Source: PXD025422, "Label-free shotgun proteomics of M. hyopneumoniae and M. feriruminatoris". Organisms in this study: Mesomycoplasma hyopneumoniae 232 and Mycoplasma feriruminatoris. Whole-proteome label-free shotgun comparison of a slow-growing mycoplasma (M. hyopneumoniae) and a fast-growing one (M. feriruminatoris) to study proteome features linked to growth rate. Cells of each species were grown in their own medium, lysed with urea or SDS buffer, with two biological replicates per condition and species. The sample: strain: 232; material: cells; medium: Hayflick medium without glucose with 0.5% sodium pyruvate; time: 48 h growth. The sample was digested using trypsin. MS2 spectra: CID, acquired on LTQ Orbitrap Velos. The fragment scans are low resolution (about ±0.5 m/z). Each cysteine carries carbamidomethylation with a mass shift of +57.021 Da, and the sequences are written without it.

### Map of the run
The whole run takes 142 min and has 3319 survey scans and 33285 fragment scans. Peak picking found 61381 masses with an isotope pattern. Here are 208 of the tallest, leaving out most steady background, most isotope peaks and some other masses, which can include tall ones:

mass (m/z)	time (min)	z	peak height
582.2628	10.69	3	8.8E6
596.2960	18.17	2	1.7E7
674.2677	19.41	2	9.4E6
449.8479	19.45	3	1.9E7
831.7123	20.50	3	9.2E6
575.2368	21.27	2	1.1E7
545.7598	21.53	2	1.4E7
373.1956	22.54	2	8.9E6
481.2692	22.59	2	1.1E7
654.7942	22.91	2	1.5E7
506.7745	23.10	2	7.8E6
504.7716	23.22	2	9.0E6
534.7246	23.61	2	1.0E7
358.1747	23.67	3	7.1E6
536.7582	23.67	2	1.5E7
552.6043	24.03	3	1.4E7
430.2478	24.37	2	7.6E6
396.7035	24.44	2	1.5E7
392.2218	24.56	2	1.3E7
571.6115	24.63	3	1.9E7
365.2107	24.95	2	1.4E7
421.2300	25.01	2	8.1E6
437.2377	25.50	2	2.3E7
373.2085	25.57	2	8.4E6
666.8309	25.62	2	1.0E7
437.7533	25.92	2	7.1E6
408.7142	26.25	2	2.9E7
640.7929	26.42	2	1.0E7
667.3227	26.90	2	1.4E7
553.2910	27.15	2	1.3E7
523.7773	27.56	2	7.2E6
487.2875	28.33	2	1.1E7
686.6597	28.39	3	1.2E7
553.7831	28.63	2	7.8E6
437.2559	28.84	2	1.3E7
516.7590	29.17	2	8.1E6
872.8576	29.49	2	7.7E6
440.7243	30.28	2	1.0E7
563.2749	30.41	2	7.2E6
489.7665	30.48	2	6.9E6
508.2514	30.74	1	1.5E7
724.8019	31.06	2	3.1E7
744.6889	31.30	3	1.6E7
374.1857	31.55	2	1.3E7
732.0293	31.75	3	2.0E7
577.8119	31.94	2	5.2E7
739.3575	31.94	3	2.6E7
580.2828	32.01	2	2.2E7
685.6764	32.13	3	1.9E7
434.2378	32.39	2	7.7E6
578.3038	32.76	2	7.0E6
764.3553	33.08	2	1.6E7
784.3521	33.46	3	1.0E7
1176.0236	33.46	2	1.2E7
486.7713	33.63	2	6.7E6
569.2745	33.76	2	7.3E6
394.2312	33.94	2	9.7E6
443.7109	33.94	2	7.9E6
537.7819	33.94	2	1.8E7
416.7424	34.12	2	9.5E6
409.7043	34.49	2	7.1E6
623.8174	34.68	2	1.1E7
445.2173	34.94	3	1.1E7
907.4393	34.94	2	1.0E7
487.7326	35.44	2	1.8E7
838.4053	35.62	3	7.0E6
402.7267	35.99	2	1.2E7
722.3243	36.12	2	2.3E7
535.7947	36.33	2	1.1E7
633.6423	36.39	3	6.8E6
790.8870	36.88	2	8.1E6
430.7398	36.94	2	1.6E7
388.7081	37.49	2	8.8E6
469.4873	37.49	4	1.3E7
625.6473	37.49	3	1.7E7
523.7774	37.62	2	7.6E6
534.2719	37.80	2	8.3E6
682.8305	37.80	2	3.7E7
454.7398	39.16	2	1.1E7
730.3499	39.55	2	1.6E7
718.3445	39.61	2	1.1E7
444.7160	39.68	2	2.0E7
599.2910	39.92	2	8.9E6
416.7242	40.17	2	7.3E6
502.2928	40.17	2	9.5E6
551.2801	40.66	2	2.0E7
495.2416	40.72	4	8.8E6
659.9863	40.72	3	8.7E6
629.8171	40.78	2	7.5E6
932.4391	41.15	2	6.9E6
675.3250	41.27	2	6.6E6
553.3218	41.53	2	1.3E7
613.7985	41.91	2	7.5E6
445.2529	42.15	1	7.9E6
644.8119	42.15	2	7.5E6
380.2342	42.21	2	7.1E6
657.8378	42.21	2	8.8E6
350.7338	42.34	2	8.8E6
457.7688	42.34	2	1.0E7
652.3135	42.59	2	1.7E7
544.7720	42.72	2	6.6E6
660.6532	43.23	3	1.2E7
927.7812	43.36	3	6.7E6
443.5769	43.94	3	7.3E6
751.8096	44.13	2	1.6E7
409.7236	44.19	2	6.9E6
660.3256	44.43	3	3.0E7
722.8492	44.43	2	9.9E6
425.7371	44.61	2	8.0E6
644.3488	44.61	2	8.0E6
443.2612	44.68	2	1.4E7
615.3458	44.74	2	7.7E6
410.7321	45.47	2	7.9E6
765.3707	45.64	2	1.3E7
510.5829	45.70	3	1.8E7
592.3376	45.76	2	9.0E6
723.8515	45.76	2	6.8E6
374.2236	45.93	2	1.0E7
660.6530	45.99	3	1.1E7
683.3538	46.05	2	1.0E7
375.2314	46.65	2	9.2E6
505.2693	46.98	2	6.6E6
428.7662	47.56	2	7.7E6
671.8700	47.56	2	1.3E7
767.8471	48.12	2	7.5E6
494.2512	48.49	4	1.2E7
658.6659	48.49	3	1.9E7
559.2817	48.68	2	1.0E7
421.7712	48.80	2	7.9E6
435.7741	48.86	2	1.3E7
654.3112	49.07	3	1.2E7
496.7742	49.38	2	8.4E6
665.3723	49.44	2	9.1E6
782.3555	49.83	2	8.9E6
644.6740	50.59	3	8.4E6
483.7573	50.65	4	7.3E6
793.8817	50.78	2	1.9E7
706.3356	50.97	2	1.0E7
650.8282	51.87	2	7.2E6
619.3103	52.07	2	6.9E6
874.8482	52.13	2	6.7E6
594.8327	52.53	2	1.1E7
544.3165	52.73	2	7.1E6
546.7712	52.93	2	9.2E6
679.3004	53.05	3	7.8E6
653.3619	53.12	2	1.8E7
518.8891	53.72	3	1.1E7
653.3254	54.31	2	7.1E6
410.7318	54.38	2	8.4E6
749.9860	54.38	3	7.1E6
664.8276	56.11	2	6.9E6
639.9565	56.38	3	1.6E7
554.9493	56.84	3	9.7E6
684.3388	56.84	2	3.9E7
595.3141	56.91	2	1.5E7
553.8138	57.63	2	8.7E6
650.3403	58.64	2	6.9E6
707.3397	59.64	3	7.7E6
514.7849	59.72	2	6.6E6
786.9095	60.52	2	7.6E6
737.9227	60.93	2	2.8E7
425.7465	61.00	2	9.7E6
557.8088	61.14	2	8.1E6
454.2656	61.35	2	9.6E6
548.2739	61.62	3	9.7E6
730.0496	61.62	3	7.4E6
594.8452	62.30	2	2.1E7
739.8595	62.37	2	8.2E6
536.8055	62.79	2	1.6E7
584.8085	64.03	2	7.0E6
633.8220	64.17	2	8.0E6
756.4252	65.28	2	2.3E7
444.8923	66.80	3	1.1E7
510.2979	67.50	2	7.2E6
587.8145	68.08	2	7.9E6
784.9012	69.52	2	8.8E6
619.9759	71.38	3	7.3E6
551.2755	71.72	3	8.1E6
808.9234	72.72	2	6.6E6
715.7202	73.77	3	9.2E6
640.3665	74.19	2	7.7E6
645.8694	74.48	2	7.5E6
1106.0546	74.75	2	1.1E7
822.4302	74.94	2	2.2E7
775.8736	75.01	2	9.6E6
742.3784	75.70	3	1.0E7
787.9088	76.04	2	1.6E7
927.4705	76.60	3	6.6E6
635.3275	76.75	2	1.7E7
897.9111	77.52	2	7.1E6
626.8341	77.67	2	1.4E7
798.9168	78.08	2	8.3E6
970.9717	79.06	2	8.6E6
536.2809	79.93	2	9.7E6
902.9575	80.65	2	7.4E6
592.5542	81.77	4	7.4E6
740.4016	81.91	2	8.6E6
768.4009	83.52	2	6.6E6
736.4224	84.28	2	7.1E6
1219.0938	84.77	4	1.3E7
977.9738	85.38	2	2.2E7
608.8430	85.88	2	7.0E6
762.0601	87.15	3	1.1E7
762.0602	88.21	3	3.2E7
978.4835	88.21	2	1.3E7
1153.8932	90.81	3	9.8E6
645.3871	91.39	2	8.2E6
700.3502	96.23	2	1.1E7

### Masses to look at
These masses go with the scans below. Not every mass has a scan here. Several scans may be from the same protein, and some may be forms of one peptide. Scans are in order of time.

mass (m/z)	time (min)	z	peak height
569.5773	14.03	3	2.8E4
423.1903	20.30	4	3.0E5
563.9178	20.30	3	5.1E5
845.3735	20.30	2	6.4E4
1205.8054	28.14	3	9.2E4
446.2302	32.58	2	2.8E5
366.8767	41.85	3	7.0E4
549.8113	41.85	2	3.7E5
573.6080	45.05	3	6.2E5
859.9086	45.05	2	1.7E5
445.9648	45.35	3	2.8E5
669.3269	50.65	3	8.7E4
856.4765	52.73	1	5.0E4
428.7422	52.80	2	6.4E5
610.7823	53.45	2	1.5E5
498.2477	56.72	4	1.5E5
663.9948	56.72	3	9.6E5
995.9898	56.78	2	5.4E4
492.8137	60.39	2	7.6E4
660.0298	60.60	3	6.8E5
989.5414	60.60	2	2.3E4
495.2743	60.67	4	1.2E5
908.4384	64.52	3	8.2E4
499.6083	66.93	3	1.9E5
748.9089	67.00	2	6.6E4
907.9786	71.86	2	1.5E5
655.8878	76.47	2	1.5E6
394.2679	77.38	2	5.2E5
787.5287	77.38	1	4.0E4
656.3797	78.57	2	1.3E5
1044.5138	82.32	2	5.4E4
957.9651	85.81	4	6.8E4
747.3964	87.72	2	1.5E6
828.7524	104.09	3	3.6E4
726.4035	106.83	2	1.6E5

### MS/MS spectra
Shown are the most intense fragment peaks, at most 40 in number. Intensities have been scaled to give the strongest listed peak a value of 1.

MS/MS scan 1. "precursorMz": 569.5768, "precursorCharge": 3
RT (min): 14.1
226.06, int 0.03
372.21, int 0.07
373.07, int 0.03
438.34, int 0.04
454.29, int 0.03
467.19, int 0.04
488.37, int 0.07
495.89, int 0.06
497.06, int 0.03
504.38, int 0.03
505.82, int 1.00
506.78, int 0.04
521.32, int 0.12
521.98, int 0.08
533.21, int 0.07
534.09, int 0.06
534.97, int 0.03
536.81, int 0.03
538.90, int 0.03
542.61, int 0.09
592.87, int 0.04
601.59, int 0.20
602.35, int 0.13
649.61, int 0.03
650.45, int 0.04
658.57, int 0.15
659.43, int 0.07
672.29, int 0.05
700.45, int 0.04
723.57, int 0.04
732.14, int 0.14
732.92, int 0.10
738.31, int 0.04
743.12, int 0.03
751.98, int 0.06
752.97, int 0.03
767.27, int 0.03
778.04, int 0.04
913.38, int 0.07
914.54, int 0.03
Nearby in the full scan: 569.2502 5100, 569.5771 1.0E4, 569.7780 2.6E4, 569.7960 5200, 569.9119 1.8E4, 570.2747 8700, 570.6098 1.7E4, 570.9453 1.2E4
What each peak is: y6 = 504.38 | y8 = 738.31 | y9^2 = 438.34 | y10^2 = 495.89 | y12^2 = 601.59 | y14^2 = 732.14 | b5 = 505.82 | b16^3 = 521.32 | y4-18 = 372.21 | b3-18 = 226.06 | b5 isotope = 506.78
Top candidate: GSVM[+15.9949]N[+0.9840]PNDHPHGGGEGK
Conf.: likely
Also possible: GSVM[+15.9949]NPN[+0.9840]DHPHGGGEGK - long shot
The doubt is over which residue is modified.
Protein: Large ribosomal subunit protein uL2 (rplB, Q601L2, Mesomycoplasma hyopneumoniae)

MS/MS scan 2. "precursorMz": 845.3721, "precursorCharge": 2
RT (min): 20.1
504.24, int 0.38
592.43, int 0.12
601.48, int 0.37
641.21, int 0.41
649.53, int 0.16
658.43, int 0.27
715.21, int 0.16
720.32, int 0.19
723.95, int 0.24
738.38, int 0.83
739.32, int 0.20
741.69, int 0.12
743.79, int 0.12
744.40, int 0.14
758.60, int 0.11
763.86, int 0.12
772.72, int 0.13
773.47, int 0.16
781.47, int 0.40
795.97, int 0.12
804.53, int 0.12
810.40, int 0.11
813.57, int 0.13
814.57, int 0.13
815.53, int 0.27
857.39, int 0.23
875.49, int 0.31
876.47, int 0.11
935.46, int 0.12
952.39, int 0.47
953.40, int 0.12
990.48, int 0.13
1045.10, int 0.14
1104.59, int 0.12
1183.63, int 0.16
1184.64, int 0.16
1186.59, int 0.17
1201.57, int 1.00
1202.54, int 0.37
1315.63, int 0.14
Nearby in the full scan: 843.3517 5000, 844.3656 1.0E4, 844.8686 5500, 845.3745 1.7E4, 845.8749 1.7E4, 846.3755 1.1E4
What each peak is: y6 = 504.24 | y7 = 641.21 | y8 = 738.38 | y9 = 875.49 | y10 = 990.48 | y11 = 1104.59 | y12 = 1201.57 | y12^2 = 601.48 | y13 = 1315.63 | y13^2 = 658.43 | y14^2 = 723.95 | y15^2 = 773.47 | b9 = 952.39 | b11 = 1186.59 | y9-18 = 857.39 | y12-18^2 = 592.43 | b9-17 = 935.46 | y8 isotope = 739.32 | y9 isotope = 876.47 | b9 isotope = 953.40 | y12 isotope = 1202.54
Top candidate: GSVMNPNDHPHGGGEGK
Conf.: near certain
Also possible: none found
Protein: Large ribosomal subunit protein uL2 (rplB, Q601L2, Mesomycoplasma hyopneumoniae)

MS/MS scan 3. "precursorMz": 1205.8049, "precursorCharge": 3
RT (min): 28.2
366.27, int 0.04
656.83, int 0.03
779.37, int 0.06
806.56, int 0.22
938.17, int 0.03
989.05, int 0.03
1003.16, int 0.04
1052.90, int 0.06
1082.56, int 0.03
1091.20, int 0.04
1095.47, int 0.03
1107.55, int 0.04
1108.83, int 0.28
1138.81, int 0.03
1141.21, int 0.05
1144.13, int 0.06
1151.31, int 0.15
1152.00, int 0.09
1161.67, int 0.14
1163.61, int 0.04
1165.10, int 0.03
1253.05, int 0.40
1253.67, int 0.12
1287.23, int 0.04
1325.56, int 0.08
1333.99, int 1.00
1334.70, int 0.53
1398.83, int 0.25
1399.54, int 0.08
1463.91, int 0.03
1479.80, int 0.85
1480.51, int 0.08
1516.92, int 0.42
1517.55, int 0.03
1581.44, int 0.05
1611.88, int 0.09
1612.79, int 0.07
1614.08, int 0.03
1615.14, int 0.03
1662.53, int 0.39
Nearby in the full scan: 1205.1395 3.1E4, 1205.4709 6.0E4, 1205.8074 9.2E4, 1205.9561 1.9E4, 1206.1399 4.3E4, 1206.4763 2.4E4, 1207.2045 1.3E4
What each peak is: -
Top candidate: none found

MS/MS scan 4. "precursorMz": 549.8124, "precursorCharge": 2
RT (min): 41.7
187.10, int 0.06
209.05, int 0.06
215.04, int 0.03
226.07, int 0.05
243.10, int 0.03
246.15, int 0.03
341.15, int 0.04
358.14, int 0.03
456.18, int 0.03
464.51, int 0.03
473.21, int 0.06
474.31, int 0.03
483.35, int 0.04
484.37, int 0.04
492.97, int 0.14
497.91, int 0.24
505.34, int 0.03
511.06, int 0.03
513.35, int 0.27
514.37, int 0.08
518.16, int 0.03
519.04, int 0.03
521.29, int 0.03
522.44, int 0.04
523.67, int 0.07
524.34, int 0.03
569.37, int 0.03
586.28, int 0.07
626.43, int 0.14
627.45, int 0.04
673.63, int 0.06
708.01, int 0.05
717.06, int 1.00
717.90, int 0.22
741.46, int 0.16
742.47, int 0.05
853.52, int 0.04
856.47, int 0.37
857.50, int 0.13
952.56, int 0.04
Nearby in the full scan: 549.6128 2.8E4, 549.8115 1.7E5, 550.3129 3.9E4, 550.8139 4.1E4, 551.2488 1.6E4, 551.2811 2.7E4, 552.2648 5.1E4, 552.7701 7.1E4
What each peak is: y2 = 246.15 | y5 = 513.35 | y6 = 626.43 | y7 = 741.46 | y8 = 856.47 | y9^2 = 492.97 | b2 = 243.10 | b3 = 358.14 | b4 = 473.21 | b5 = 586.28 | b8 = 853.52 | b9 = 952.56 | b2-17 = 226.07 | b3-17 = 341.15 | b4-17 = 456.18 | b5-17 = 569.37 | y5 isotope = 514.37 | y6 isotope = 627.45 | y7 isotope = 742.47 | y8 isotope = 857.50
Top candidate: NKDDIPGIVK
Conf.: near certain
Also possible: none found
Protein: Large ribosomal subunit protein uL2 (rplB, Q601L2, Mesomycoplasma hyopneumoniae)

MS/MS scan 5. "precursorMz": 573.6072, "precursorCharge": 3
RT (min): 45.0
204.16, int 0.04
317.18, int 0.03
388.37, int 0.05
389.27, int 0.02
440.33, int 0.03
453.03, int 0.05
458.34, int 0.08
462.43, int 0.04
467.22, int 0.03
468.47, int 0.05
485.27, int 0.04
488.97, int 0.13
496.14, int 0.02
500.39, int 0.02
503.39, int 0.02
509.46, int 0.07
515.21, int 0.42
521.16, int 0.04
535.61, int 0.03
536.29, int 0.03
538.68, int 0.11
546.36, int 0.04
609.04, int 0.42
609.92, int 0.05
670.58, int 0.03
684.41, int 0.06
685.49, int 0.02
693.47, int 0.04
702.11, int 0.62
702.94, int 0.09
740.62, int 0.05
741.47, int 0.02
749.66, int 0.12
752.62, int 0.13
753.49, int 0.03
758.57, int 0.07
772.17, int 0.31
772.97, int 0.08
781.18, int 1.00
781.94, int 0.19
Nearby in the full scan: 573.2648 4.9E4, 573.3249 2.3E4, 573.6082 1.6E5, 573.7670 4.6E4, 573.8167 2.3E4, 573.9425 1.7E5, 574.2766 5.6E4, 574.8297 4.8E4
What each peak is: y2 = 204.16 | y9^2 = 509.46 | y11^2 = 609.04 | y12^2 = 702.11 | y13^2 = 752.62 | y14^2 = 781.18 | b4 = 317.18 | b5 = 503.39 | y15-18^3 = 538.68 | b5-18 = 485.27
Top candidate: SAGTWAQIQGRDEDGK
Conf.: near certain
Also possible: none found
Protein: Large ribosomal subunit protein uL2 (rplB, Q601L2, Mesomycoplasma hyopneumoniae)

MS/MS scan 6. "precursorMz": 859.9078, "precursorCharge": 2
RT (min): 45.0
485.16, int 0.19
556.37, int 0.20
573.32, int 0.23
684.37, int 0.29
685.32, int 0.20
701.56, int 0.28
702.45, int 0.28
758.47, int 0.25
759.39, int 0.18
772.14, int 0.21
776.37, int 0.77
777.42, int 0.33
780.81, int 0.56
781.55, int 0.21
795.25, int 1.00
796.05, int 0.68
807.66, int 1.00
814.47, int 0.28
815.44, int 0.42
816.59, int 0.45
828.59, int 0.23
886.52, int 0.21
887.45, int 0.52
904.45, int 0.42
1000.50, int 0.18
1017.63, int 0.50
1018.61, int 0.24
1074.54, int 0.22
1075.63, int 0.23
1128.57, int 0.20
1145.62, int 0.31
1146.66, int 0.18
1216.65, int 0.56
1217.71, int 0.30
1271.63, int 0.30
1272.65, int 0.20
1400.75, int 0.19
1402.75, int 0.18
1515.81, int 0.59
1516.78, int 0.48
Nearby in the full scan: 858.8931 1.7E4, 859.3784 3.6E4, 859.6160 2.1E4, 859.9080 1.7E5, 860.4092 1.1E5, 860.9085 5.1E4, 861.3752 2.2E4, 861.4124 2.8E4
What each peak is: y7 = 776.37 | y8 = 904.45 | y9 = 1017.63 | y10 = 1145.62 | y10^2 = 573.32 | y11 = 1216.65 | y12 = 1402.75 | y14^2 = 780.81 | y15^2 = 816.59 | b7 = 702.45 | b8 = 815.44 | b10 = 1000.50 | b12 = 1271.63 | b13 = 1400.75 | b14 = 1515.81 | y8-18 = 886.52 | y8-17 = 887.45 | y10-17 = 1128.57 | y14-18^2 = 772.14 | b5-18 = 485.16 | b6-18 = 556.37 | b7-18 = 684.37 | b14^2 or y7-18 = 758.47 | y7 isotope = 777.42 | y9 isotope = 1018.61 | y10 isotope = 1146.66 | y11 isotope = 1217.71 | b12 isotope = 1272.65 | b14 isotope = 1516.78
Top candidate: SAGTWAQIQGRDEDGK
Conf.: near certain
Also possible: none found
Protein: Large ribosomal subunit protein uL2 (rplB, Q601L2, Mesomycoplasma hyopneumoniae)

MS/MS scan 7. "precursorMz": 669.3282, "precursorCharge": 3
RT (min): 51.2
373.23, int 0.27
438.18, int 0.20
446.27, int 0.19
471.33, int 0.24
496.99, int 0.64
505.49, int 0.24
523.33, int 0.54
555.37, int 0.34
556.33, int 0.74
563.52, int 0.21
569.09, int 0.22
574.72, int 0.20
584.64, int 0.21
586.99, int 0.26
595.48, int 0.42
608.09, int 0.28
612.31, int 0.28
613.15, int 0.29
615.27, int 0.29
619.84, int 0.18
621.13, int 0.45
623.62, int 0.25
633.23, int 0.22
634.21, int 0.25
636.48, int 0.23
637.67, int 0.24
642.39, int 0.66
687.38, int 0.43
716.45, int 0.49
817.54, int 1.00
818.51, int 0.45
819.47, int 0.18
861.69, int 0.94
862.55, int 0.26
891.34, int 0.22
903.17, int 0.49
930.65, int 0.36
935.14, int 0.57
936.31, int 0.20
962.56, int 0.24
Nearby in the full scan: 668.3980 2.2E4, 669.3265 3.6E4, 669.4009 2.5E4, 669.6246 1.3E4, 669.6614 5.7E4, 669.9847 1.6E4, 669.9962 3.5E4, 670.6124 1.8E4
What each peak is: y3 = 373.23 | y6 = 716.45 | y7 = 817.54 | y8 = 930.65 | y16^2 = 861.69 | y16^3 = 574.72 | y17^2 = 935.14 | b6 = 687.38 | b8 = 891.34 | b8^2 = 446.27 | b9 = 962.56 | b11^2 = 595.48 | y7 isotope = 818.51
Top candidate: HM[+15.9949]SSLDFGANLTTNKPEK
Conf.: near certain
Also possible: none found
Protein: Large ribosomal subunit protein uL2 (rplB, Q601L2, Mesomycoplasma hyopneumoniae)

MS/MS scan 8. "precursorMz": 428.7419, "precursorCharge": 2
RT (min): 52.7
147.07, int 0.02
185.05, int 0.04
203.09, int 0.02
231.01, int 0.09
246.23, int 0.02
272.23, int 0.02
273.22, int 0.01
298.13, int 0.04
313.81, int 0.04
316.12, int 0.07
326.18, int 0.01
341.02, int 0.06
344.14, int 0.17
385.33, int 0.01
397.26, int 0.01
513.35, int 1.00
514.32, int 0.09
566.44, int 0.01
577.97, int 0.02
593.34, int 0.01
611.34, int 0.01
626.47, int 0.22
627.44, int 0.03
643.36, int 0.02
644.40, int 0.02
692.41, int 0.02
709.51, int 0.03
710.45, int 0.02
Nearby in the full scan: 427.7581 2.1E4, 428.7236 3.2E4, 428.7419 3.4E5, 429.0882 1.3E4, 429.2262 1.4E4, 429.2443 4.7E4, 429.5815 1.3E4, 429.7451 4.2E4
Relative to scan 4, the neutral mass is about 242.14 Da lighter. Shared peaks include scan 4's y2, y5 and y6. Moved by the same mass: scan 4's b4 to 231.01 (b2 here), b5 to 344.14 (b3 here), b8 to 611.34 (b6 here).
What each peak is: y2 = 246.23 | y5 = 513.35 | y6 = 626.47 | y6^2 = 313.81 | b2 = 231.01 | b3 = 344.14 | b6 = 611.34 | a2 = 203.09 | a3 = 316.12 | y5 isotope = 514.32 | y6 isotope = 627.44
Top candidate: DDIPGIVK
Conf.: near certain
Also possible: none found
Protein: Large ribosomal subunit protein uL2 (rplB, Q601L2, Mesomycoplasma hyopneumoniae)

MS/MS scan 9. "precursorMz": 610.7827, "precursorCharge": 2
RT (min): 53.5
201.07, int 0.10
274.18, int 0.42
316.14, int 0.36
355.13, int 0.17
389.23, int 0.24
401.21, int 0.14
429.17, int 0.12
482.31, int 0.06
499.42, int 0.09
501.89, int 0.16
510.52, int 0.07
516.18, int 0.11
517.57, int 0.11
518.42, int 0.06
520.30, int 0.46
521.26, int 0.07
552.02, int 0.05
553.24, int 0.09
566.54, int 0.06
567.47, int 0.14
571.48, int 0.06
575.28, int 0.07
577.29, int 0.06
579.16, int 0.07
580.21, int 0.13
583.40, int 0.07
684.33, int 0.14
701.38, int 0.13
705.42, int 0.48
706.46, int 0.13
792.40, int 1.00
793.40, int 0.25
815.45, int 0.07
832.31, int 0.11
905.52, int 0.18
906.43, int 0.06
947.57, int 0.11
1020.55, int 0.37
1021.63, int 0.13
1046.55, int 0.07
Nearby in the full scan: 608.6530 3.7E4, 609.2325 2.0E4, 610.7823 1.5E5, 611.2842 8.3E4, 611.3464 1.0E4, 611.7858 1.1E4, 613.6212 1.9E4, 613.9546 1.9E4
What each peak is: y2 = 274.18 | y3 = 389.23 | y4 = 520.30 | y6 = 705.42 | y7 = 792.40 | y8 = 905.52 | y9 = 1020.55 | y10^2 = 575.28 | b2 = 201.07 | b3 = 316.14 | b4 = 429.17 | b5 = 516.18 | b7 = 701.38 | b8 = 832.31 | b10 = 1046.55 | y9-18^2 = 501.89 | b7-17 = 684.33 | b8-17 = 815.45 | a4 = 401.21 | y4 isotope = 521.26 | y6 isotope = 706.46 | y7 isotope = 793.40 | y8 isotope = 906.43 | y9 isotope = 1021.63
Top candidate: AEDLSNAMDVR
Conf.: near certain
Also possible: none found
Protein: ABC transporter permease protein (mhp114, Q601T7, Mesomycoplasma hyopneumoniae)

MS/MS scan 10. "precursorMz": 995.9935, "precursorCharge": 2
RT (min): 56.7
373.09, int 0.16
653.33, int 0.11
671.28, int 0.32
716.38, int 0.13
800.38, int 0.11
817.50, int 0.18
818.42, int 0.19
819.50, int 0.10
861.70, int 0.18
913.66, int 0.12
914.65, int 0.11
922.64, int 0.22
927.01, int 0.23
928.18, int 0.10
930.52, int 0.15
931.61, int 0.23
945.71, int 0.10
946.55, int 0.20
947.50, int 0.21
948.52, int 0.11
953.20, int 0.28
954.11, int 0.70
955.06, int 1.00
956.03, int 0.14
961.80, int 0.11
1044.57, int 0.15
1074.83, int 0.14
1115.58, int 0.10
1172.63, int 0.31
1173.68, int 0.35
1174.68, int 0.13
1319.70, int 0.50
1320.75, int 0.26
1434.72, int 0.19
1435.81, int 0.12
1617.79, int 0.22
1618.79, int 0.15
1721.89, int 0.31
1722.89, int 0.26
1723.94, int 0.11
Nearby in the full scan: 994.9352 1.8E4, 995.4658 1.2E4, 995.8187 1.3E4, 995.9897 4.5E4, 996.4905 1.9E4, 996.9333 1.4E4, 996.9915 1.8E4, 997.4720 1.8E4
What each peak is: y3 = 373.09 | y6 = 716.38 | y7 = 817.50 | y8 = 930.52 | y9 = 1044.57 | y10 = 1115.58 | y11 = 1172.63 | y12 = 1319.70 | y13 = 1434.72 | y16 = 1721.89 | y16^2 = 861.70 | y17^2 = 927.01 | b6 = 671.28 | b7 = 818.42 | b9 = 946.55 | b11 = 1173.68 | b15 = 1617.79 | b17^2 = 922.64 | b6-18 = 653.33 | b7-18 or y7-17 = 800.38 | b7 isotope = 819.50 | b11 isotope = 1174.68 | y12 isotope = 1320.75 | y13 isotope = 1435.81 | b15 isotope = 1618.79 | y16 isotope = 1722.89
Top candidate: HMSSLDFGANLTTNKPEK selected as M+1
Conf.: near certain
Also possible: none found
Protein: Large ribosomal subunit protein uL2 (rplB, Q601L2, Mesomycoplasma hyopneumoniae)

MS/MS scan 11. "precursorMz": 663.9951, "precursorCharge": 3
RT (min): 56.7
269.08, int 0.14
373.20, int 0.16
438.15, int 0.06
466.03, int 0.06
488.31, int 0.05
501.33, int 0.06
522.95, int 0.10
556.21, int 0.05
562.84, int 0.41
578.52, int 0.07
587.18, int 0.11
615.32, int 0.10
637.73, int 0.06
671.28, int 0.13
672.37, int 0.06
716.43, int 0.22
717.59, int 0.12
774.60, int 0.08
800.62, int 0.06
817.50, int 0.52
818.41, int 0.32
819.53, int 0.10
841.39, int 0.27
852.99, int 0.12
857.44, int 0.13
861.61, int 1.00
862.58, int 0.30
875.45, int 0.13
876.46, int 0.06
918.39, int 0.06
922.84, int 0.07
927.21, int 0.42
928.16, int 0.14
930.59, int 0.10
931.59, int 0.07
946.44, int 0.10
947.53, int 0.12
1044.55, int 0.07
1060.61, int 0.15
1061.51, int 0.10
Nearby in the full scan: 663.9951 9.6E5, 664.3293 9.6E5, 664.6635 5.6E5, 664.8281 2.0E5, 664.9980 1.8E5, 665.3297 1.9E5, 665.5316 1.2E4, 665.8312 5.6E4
Relative to scan 7, this peptide measures about 16.00 Da lighter. Recurring here: scan 7's y3, y6, y7, y8 and y16^2. Shifted by that mass, divided by the ion's charge: that scan's b6 to 671.28, b8 to 875.45, b8^2 to 438.15, b9 to 946.44, y17^2 to 927.21.
What each peak is: y3 = 373.20 | y4 = 501.33 | y5 = 615.32 | y6 = 716.43 | y7 = 817.50 | y8 = 930.59 | y8^2 = 466.03 | y9 = 1044.55 | y9^2 = 522.95 | y14^2 = 774.60 | y16^2 = 861.61 | y17^2 = 927.21 | b2 = 269.08 | b5 = 556.21 | b6 = 671.28 | b8 = 875.45 | b8^2 = 438.15 | b9 = 946.44 | b10 = 1060.61 | b12^2 = 637.73 | b8-18 = 857.44 | y11^2 or b11^2 = 587.18 | b6 isotope = 672.37 | y6 isotope = 717.59 | b8 isotope = 876.46 | y8 isotope = 931.59 | b10 isotope = 1061.51
Top candidate: HMSSLDFGANLTTNKPEK
Conf.: near certain
Also possible: none found
Protein: Large ribosomal subunit protein uL2 (rplB, Q601L2, Mesomycoplasma hyopneumoniae)

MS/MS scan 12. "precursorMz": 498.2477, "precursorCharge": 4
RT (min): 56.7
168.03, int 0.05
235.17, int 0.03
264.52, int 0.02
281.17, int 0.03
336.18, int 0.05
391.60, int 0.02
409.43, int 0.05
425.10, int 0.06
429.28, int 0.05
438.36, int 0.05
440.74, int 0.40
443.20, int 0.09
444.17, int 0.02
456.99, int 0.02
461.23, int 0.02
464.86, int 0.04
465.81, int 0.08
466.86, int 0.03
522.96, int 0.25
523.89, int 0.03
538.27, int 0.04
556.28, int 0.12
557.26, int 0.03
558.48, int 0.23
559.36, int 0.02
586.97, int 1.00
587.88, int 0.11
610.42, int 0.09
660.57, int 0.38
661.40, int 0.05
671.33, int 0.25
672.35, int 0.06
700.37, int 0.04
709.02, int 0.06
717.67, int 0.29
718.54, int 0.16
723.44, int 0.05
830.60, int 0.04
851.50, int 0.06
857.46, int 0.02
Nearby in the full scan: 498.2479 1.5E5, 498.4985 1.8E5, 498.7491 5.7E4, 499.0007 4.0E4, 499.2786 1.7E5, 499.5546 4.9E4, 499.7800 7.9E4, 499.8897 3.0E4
The same neutral mass as scan 11, in a different charge state and at about the same time. Recurring here: scan 11's b5, b6, b8^2 and y9^2.
What each peak is: y9^2 = 522.96 | y10^2 = 558.48 | y11^2 = 586.97 | y12^2 = 660.57 | y12^3 = 440.74 | y13^2 = 717.67 | b4 = 443.20 | b5 = 556.28 | b6 = 671.33 | b6^2 = 336.18 | b8^2 = 438.36 | b4-18 = 425.10 | b5-18 = 538.27 | b8-18 = 857.46 | b4 isotope = 444.17 | b5 isotope = 557.26 | b6 isotope = 672.35
Top candidate: HMSSLDFGANLTTNKPEK
Conf.: near certain
Also possible: none found
Protein: Large ribosomal subunit protein uL2 (rplB, Q601L2, Mesomycoplasma hyopneumoniae)

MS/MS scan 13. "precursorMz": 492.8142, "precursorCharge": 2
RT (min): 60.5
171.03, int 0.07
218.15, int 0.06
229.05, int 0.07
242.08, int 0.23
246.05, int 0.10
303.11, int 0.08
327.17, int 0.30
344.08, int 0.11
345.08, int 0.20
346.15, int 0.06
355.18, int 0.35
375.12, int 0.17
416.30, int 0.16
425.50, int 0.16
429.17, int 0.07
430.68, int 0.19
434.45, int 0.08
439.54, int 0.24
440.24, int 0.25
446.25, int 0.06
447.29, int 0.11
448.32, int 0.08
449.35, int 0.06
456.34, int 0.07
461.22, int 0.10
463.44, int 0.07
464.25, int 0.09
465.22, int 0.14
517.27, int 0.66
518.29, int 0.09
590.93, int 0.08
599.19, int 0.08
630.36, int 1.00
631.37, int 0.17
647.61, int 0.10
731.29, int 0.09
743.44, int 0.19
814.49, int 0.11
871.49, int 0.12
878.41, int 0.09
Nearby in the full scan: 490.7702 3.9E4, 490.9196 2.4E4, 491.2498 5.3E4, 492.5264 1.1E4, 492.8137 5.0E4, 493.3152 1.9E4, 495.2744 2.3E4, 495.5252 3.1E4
What each peak is: y2 = 303.11 | y3 = 416.30 | y4 = 517.27 | y5 = 630.36 | y6 = 743.44 | y7 = 814.49 | y8 = 871.49 | b2 = 171.03 | b3 = 242.08 | b4 = 355.18 | a4 = 327.17 | a5 = 440.24 | y4 isotope = 518.29 | y5 isotope = 631.37
Top candidate: IGAIITIQR
Conf.: near certain
Also possible: none found
Protein: DAC domain-containing protein (mhp486, Q600G9, Mesomycoplasma hyopneumoniae)

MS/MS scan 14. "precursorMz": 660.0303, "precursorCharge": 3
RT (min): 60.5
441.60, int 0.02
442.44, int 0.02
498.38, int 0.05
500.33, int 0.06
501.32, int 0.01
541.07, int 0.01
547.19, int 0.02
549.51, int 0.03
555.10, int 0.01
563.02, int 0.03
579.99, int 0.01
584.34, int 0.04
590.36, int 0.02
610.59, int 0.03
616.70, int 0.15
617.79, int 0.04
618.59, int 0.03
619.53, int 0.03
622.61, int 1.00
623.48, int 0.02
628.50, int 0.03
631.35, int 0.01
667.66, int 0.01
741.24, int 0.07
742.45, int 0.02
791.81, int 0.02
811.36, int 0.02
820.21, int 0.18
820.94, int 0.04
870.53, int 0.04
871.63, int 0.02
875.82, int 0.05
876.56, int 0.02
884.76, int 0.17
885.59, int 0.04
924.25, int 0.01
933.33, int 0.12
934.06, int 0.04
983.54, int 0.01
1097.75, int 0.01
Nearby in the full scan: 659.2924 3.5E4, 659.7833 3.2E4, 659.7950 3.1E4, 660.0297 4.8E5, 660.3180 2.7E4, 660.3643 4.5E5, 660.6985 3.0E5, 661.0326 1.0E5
What each peak is: y6 = 500.33 | y7 = 628.50 | y9 = 870.53 | y11^2 = 549.51 | y15^2 = 791.81 | y16^2 = 820.21 | y17^2 = 884.76 | y18^2 = 933.33 | y18^3 = 622.61 | b11^2 = 619.53 | y18-18^3 = 616.70 | y6 isotope = 501.32 | y9 isotope = 871.63
Top candidate: IPEGTFVHNIELKPGAGAK
Conf.: near certain
Also possible: none found
Protein: Large ribosomal subunit protein uL2 (rplB, Q601L2, Mesomycoplasma hyopneumoniae)

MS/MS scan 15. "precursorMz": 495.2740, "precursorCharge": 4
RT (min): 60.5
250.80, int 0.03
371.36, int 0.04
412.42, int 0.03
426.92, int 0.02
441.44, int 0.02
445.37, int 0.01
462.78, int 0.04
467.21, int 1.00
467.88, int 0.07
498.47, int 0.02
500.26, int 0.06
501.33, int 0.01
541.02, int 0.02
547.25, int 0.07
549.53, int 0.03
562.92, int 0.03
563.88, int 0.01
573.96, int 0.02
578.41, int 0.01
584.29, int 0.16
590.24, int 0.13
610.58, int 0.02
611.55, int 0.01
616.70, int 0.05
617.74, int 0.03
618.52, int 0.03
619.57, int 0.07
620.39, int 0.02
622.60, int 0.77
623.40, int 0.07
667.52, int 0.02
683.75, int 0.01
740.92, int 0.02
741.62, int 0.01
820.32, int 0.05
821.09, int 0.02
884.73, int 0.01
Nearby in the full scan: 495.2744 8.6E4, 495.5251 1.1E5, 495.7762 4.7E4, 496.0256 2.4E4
Same neutral mass as scan 14, at another charge and at about the same time. Recurring here: scan 14's b11^2, y6, y11^2 and y18^3.
What each peak is: y6 = 500.26 | y6^2 = 250.80 | y8^2 = 371.36 | y11^2 = 549.53 | y12^3 = 412.42 | y17^3 = 590.24 | y18^3 = 622.60 | b8^2 = 441.44 | b11^2 = 619.57 | y17-18^3 = 584.29 | y6 isotope = 501.33
Top candidate: IPEGTFVHNIELKPGAGAK
Conf.: near certain
Also possible: none found
Protein: Large ribosomal subunit protein uL2 (rplB, Q601L2, Mesomycoplasma hyopneumoniae)

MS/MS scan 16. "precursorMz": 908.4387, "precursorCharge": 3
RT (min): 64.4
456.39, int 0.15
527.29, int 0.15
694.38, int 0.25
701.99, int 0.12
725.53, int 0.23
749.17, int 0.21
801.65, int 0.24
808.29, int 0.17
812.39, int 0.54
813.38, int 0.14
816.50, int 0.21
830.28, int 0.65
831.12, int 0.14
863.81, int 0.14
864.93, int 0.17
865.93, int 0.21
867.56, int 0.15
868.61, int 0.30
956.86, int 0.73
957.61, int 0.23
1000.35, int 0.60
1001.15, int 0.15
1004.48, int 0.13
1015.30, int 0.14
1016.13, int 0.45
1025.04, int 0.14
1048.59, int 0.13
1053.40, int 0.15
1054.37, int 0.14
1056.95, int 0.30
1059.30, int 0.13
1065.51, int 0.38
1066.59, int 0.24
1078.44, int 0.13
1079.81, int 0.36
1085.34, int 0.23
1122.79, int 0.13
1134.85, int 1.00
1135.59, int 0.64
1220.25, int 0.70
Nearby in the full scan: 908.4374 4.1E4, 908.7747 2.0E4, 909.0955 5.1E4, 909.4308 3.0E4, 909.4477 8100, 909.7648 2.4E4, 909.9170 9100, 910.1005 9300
What each peak is: -
Top candidate: no confident match

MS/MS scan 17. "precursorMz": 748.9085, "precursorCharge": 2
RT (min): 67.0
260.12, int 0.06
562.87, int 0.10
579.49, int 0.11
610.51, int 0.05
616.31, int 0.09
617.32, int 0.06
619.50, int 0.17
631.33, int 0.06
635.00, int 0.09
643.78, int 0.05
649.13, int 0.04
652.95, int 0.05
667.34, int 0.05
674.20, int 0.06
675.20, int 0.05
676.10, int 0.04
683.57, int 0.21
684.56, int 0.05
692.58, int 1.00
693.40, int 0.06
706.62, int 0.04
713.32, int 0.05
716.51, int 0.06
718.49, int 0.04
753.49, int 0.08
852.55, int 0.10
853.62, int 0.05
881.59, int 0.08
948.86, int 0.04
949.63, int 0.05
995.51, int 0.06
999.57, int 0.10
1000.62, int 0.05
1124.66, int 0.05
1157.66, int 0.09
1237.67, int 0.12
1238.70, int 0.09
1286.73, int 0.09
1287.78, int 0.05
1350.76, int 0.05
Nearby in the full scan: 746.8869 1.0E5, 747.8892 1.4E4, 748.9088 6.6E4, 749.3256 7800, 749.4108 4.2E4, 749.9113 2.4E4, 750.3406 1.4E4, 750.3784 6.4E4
Against scan 14, the neutral mass is about 481.27 Da lighter. Recurring here: scan 14's b11^2. Shifted by that mass, divided by the ion's charge: scan 14's y16^2 to 579.49 (y10^2 here), y17^2 to 643.78 (y11^2 here), y18^2 to 692.58 (y12^2 here).
What each peak is: y2 = 260.12 | y5 = 616.31 | y6 = 753.49 | y7 = 852.55 | y8 = 999.57 | y10 = 1157.66 | y10^2 = 579.49 | y11 = 1286.73 | y11^2 = 643.78 | y12^2 = 692.58 | b8 = 881.59 | b9 = 995.51 | b11 = 1237.67 | b11^2 = 619.50 | b12 = 1350.76 | y11-18^2 = 635.00 | y12-18^2 = 683.57 | a7 = 716.51 | y7 isotope = 853.62 | y8 isotope = 1000.62 | b11 isotope = 1238.70 | y11 isotope = 1287.78
Top candidate: IPEGTFVHNIELK
Conf.: near certain
Also possible: none found
Protein: Large ribosomal subunit protein uL2 (rplB, Q601L2, Mesomycoplasma hyopneumoniae)

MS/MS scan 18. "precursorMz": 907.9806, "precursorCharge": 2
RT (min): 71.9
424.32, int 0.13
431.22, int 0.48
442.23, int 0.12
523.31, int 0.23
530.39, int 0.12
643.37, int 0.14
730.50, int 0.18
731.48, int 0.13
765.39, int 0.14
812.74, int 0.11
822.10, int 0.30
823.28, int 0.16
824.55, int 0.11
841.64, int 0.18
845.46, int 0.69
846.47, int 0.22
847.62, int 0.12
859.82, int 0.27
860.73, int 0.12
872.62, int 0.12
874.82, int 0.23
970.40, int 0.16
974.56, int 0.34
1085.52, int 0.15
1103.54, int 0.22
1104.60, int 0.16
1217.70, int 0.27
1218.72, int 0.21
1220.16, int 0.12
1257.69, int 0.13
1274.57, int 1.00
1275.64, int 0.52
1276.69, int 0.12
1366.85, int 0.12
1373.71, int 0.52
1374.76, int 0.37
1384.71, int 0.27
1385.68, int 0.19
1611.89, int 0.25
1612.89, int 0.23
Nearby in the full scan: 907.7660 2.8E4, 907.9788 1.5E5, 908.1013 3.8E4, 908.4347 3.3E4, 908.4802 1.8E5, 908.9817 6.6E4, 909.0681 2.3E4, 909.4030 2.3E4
What each peak is: y4 = 431.22 | y5 = 530.39 | y6 = 643.37 | y7 = 730.50 | y8 = 845.46 | y9 = 974.56 | y10 = 1103.54 | y11 = 1217.70 | y12 = 1274.57 | y13 = 1373.71 | y15^2 = 765.39 | y16^2 = 822.10 | y17^2 = 872.62 | b5 = 442.23 | b10 = 970.40 | b11 = 1085.52 | b14 = 1384.71 | b16 = 1611.89 | b5-18 = 424.32 | b6-18 = 523.31 | a13 or y12-17 = 1257.69 | y8 isotope = 846.47 | y10 isotope = 1104.60 | y11 isotope = 1218.72 | y12 isotope = 1275.64 | y13 isotope = 1374.76 | b14 isotope = 1385.68 | b16 isotope = 1612.89
Top candidate: ATIGVVGNEEN[+0.9840]SLVNIGK
Conf.: near certain
Also possible: none found
Protein: Large ribosomal subunit protein uL2 (rplB, Q601L2, Mesomycoplasma hyopneumoniae)

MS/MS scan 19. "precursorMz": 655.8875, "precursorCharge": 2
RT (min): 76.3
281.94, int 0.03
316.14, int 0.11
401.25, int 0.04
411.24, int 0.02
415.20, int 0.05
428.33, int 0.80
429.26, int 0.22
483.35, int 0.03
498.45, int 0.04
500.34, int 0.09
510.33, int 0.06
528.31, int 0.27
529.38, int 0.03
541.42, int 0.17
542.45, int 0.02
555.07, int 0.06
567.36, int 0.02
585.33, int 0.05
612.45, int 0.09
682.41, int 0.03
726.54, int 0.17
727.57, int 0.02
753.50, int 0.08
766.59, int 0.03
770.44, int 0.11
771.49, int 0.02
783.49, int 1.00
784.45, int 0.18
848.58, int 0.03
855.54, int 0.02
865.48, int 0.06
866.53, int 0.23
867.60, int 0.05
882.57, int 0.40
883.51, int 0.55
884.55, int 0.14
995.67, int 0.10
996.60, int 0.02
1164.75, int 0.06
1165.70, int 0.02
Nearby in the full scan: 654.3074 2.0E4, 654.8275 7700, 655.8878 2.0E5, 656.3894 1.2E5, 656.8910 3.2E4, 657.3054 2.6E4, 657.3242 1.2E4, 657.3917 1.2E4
What each peak is: y4 = 428.33 | y5 = 541.42 | y6 = 612.45 | y7 = 726.54 | y8 = 783.49 | y9 = 882.57 | y10 = 995.67 | y10^2 = 498.45 | y11^2 = 555.07 | b3 = 316.14 | b4 = 429.26 | b5 = 528.31 | b6 = 585.33 | b8 = 770.44 | b9 = 883.51 | b12 = 1164.75 | y8-17 = 766.59 | b4-18 = 411.24 | b5-18 = 510.33 | b6-18 = 567.36 | b7-17 = 682.41 | b8-17 = 753.50 | b9-17 = 866.53 | a4 = 401.25 | a5 = 500.34 | a9 = 855.54 | b5 isotope = 529.38 | y5 isotope = 542.45 | y7 isotope = 727.57 | b8 isotope = 771.49 | y8 isotope = 784.45 | b9-17 isotope = 867.60 | b9 isotope = 884.55 | y10 isotope = 996.60 | b12 isotope = 1165.70
Top candidate: SDILVGNALPLAK
Conf.: near certain
Also possible: none found
Protein: Large ribosomal subunit protein uL2 (rplB, Q601L2, Mesomycoplasma hyopneumoniae)

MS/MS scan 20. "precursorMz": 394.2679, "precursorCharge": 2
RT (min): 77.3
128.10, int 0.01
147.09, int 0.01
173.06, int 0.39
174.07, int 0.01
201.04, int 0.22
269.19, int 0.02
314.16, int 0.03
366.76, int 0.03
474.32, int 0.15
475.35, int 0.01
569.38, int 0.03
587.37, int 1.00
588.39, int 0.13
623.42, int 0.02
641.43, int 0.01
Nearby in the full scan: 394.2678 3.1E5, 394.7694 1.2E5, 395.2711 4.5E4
What each peak is: y1 = 147.09 | y4 = 474.32 | y5 = 587.37 | b2 = 201.04 | b3 = 314.16 | b6 = 641.43 | y5-18 = 569.38 | b6-18 = 623.42 | a2 = 173.06 | y4 isotope = 475.35 | y5 isotope = 588.39
Top candidate: SLLTILK
Conf.: near certain
Also possible: none found
Protein: Large ribosomal subunit protein uL2 (rplB, Q601L2, Mesomycoplasma hyopneumoniae)

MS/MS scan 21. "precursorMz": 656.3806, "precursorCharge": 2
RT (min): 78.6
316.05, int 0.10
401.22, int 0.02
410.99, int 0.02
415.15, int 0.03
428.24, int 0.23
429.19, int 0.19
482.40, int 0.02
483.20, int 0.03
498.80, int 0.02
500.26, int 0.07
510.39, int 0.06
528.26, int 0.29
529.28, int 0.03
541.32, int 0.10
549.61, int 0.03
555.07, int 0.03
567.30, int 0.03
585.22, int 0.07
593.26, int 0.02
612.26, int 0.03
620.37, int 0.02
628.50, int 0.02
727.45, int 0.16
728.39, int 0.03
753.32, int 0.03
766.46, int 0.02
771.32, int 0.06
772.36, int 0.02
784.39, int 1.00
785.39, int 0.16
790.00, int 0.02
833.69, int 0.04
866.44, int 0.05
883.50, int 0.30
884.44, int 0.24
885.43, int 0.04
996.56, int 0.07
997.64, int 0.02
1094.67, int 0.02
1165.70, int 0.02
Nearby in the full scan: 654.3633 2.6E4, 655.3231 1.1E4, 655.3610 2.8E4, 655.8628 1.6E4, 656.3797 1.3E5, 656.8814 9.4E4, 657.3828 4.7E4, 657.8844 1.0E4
Against scan 19, this peptide measures about 0.99 Da heavier. Shared peaks include that scan's b3, b4, b5, b6, y4, y5 and y6.
What each peak is: y4 = 428.24 | y5 = 541.32 | y6 = 612.26 | y7 = 727.45 | y8 = 784.39 | y9 = 883.50 | y10 = 996.56 | b3 = 316.05 | b4 = 429.19 | b5 = 528.26 | b6 = 585.22 | b8 = 771.32 | b9 = 884.44 | b11 = 1094.67 | b12 = 1165.70 | b5-18 = 510.39 | b6-18 = 567.30 | b8-18 = 753.32 | a4 = 401.22 | a5 = 500.26 | b5 isotope = 529.28 | y7 isotope = 728.39 | b8 isotope = 772.36 | y8 isotope = 785.39 | b9 isotope = 885.43 | y10 isotope = 997.64
Top candidate: SDILVGN[+0.9840]ALPLAK
Conf.: near certain
Also possible: none found
Protein: Large ribosomal subunit protein uL2 (rplB, Q601L2, Mesomycoplasma hyopneumoniae)

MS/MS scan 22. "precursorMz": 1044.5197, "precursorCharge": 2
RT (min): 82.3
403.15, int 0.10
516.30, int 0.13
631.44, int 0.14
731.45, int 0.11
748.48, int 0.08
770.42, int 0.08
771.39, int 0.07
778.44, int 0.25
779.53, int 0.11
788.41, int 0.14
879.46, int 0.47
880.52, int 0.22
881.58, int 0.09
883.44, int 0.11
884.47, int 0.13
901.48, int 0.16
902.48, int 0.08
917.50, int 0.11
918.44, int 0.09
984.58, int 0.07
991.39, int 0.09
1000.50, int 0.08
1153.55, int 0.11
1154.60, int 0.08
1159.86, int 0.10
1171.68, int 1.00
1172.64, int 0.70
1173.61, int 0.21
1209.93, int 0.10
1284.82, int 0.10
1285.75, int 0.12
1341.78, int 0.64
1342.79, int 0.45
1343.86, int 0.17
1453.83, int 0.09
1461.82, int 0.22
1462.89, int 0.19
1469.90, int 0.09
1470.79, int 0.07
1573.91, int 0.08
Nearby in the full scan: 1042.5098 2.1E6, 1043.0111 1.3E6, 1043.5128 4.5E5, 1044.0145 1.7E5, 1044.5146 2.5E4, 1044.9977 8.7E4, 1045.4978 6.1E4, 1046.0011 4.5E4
What each peak is: -
Top candidate: unassigned

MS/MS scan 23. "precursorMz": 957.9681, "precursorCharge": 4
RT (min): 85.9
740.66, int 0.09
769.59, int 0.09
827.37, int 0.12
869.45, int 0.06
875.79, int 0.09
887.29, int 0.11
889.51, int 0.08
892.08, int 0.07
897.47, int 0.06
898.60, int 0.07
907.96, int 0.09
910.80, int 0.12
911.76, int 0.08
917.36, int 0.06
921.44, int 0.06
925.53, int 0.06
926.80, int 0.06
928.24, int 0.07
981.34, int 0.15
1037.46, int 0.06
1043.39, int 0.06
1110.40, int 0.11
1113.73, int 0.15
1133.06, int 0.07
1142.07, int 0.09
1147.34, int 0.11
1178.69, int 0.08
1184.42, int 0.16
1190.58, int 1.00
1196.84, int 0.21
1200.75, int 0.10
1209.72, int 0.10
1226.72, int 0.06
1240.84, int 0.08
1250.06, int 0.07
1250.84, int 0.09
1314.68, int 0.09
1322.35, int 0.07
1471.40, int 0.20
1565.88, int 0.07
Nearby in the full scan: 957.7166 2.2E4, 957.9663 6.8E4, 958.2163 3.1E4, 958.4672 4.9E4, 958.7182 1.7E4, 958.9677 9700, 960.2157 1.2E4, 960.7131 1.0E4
What each peak is: -
Top candidate: unknown

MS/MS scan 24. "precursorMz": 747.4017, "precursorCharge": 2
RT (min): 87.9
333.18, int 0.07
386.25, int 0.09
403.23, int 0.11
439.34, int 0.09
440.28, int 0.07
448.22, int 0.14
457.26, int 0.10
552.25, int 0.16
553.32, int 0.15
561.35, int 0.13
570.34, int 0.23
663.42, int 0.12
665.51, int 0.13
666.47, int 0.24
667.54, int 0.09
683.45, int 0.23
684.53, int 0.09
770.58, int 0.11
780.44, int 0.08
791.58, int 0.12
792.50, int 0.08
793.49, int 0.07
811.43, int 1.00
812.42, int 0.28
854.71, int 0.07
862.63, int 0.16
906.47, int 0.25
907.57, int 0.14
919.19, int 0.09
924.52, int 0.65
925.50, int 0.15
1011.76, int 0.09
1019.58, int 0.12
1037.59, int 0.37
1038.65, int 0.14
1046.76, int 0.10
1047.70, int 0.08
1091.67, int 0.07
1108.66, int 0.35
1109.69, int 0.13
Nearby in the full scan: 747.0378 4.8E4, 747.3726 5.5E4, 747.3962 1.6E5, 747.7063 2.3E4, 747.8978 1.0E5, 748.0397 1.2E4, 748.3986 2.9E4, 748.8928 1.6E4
What each peak is: y3 = 333.18 | y4 = 448.22 | y5 = 561.35 | y7 = 811.43 | y8 = 924.52 | y9 = 1037.59 | y10 = 1108.66 | b4 = 386.25 | b5 = 457.26 | b6 = 570.34 | b7 = 683.45 | b8 = 770.58 | b10 = 1046.76 | y8-18 = 906.47 | y9-18 = 1019.58 | y10-17 = 1091.67 | b5-18 = 439.34 | b7-18 = 665.51 | b7-17 = 666.47 | b7-17 isotope = 667.54 | b7 isotope = 684.53 | y7 isotope = 812.42 | y8-18 isotope = 907.57 | y8 isotope = 925.50 | y9 isotope = 1038.65 | y10 isotope = 1109.69
Top candidate: SANIALISYIDGEK
Conf.: very likely
Also possible: none found
Protein: Large ribosomal subunit protein uL2 (rplB, Q601L2, Mesomycoplasma hyopneumoniae)

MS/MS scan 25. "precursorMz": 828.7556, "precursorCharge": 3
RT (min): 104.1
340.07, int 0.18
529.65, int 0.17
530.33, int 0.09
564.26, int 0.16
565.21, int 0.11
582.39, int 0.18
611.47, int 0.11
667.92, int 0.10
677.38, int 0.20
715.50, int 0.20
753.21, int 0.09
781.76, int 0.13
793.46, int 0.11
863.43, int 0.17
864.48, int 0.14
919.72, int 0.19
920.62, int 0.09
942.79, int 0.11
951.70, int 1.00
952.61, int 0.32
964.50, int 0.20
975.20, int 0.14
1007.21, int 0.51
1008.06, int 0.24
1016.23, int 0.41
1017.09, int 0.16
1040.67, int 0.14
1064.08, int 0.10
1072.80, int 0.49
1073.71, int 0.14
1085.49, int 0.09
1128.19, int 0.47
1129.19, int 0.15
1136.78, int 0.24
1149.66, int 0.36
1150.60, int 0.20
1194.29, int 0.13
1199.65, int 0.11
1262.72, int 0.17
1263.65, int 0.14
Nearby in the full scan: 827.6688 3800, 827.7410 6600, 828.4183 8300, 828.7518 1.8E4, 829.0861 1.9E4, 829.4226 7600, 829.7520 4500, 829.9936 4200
What each peak is: -
Top candidate: unknown

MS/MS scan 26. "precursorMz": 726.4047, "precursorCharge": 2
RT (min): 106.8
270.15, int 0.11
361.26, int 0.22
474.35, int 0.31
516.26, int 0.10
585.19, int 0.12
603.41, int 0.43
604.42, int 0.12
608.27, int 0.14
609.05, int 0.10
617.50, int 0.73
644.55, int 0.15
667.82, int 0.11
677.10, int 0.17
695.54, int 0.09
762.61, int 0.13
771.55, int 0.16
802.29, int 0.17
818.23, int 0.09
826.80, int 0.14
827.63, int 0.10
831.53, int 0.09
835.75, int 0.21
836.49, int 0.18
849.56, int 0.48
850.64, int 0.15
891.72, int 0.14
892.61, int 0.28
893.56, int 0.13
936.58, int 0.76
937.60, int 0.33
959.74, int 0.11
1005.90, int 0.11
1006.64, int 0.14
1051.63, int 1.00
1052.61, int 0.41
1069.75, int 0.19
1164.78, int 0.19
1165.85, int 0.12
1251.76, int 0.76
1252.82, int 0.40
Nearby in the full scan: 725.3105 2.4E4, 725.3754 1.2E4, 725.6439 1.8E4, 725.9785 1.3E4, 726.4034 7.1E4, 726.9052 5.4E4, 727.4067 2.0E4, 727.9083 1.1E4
What each peak is: y3 = 361.26 | y4 = 474.35 | y5 = 603.41 | y7 = 849.56 | y8 = 936.58 | y9 = 1051.63 | y10 = 1164.78 | y11 = 1251.76 | y12^2 = 677.10 | b5 = 516.26 | y11-18^2 = 617.50 | b3-18 = 270.15 | y7-18 or b8-18 = 831.53 | y5 isotope = 604.42 | y7 isotope = 850.64 | y8 isotope = 937.60 | y9 isotope = 1052.61 | y10 isotope = 1165.85 | y11 isotope = 1252.82
Top candidate: VTSLDSFVEILTK
Conf.: near certain
Also possible: none found
Protein: DAC domain-containing protein (mhp486, Q600G9, Mesomycoplasma hyopneumoniae)

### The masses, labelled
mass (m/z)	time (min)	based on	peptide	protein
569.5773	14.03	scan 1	GSVM[+15.9949]N[+0.9840]PNDHPHGGGEGK (site uncertain)	rplB
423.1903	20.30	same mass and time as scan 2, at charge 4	GSVMNPNDHPHGGGEGK	rplB
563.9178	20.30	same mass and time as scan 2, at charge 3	GSVMNPNDHPHGGGEGK	rplB
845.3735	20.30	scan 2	GSVMNPNDHPHGGGEGK	rplB
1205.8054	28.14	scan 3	unlabelled	-
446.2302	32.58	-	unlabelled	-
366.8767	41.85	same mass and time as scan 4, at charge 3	NKDDIPGIVK	rplB
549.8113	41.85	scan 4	NKDDIPGIVK	rplB
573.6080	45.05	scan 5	SAGTWAQIQGRDEDGK	rplB
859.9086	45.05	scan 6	SAGTWAQIQGRDEDGK	rplB
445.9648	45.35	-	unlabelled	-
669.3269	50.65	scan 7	HM[+15.9949]SSLDFGANLTTNKPEK	rplB
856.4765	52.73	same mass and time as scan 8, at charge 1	DDIPGIVK	rplB
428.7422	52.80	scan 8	DDIPGIVK	rplB
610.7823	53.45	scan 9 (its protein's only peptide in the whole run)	AEDLSNAMDVR	mhp114 (rests on one peptide)
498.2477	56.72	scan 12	HMSSLDFGANLTTNKPEK	rplB
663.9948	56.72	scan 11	HMSSLDFGANLTTNKPEK	rplB
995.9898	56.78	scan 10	HMSSLDFGANLTTNKPEK selected as M+1	rplB
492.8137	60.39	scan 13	IGAIITIQR	mhp486
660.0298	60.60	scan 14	IPEGTFVHNIELKPGAGAK	rplB
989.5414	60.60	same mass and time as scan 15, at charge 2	IPEGTFVHNIELKPGAGAK	rplB
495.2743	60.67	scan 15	IPEGTFVHNIELKPGAGAK	rplB
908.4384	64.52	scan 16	unlabelled	-
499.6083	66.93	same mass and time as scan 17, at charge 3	IPEGTFVHNIELK	rplB
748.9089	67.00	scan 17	IPEGTFVHNIELK	rplB
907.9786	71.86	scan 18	ATIGVVGNEEN[+0.9840]SLVNIGK	rplB
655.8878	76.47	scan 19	SDILVGNALPLAK	rplB
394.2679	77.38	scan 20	SLLTILK	rplB
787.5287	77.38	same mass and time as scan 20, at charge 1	SLLTILK	rplB
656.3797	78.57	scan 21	SDILVGN[+0.9840]ALPLAK	rplB
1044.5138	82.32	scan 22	unlabelled	-
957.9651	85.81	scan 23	unlabelled	-
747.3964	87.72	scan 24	SANIALISYIDGEK	rplB
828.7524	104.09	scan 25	unlabelled	-
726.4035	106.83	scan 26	VTSLDSFVEILTK	mhp486

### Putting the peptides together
- Scans 1, 2, 4, 5, 6, 7, 8, 10, 11, 12, 14, 15, 17, 18, 19, 20, 21 and 24: 11 peptides of Large ribosomal subunit protein uL2 (rplB, Q601L2, Mesomycoplasma hyopneumoniae). These scans cover residues 15-39, 71-80, 89-102, 123-154, 158-173, 193-210 and 225-241 of its 282 residues.
- Scans 13 and 26: 2 peptides of DAC domain-containing protein (mhp486, Q600G9, Mesomycoplasma hyopneumoniae). These scans cover residues 69-77 and 179-191 of its 202 residues.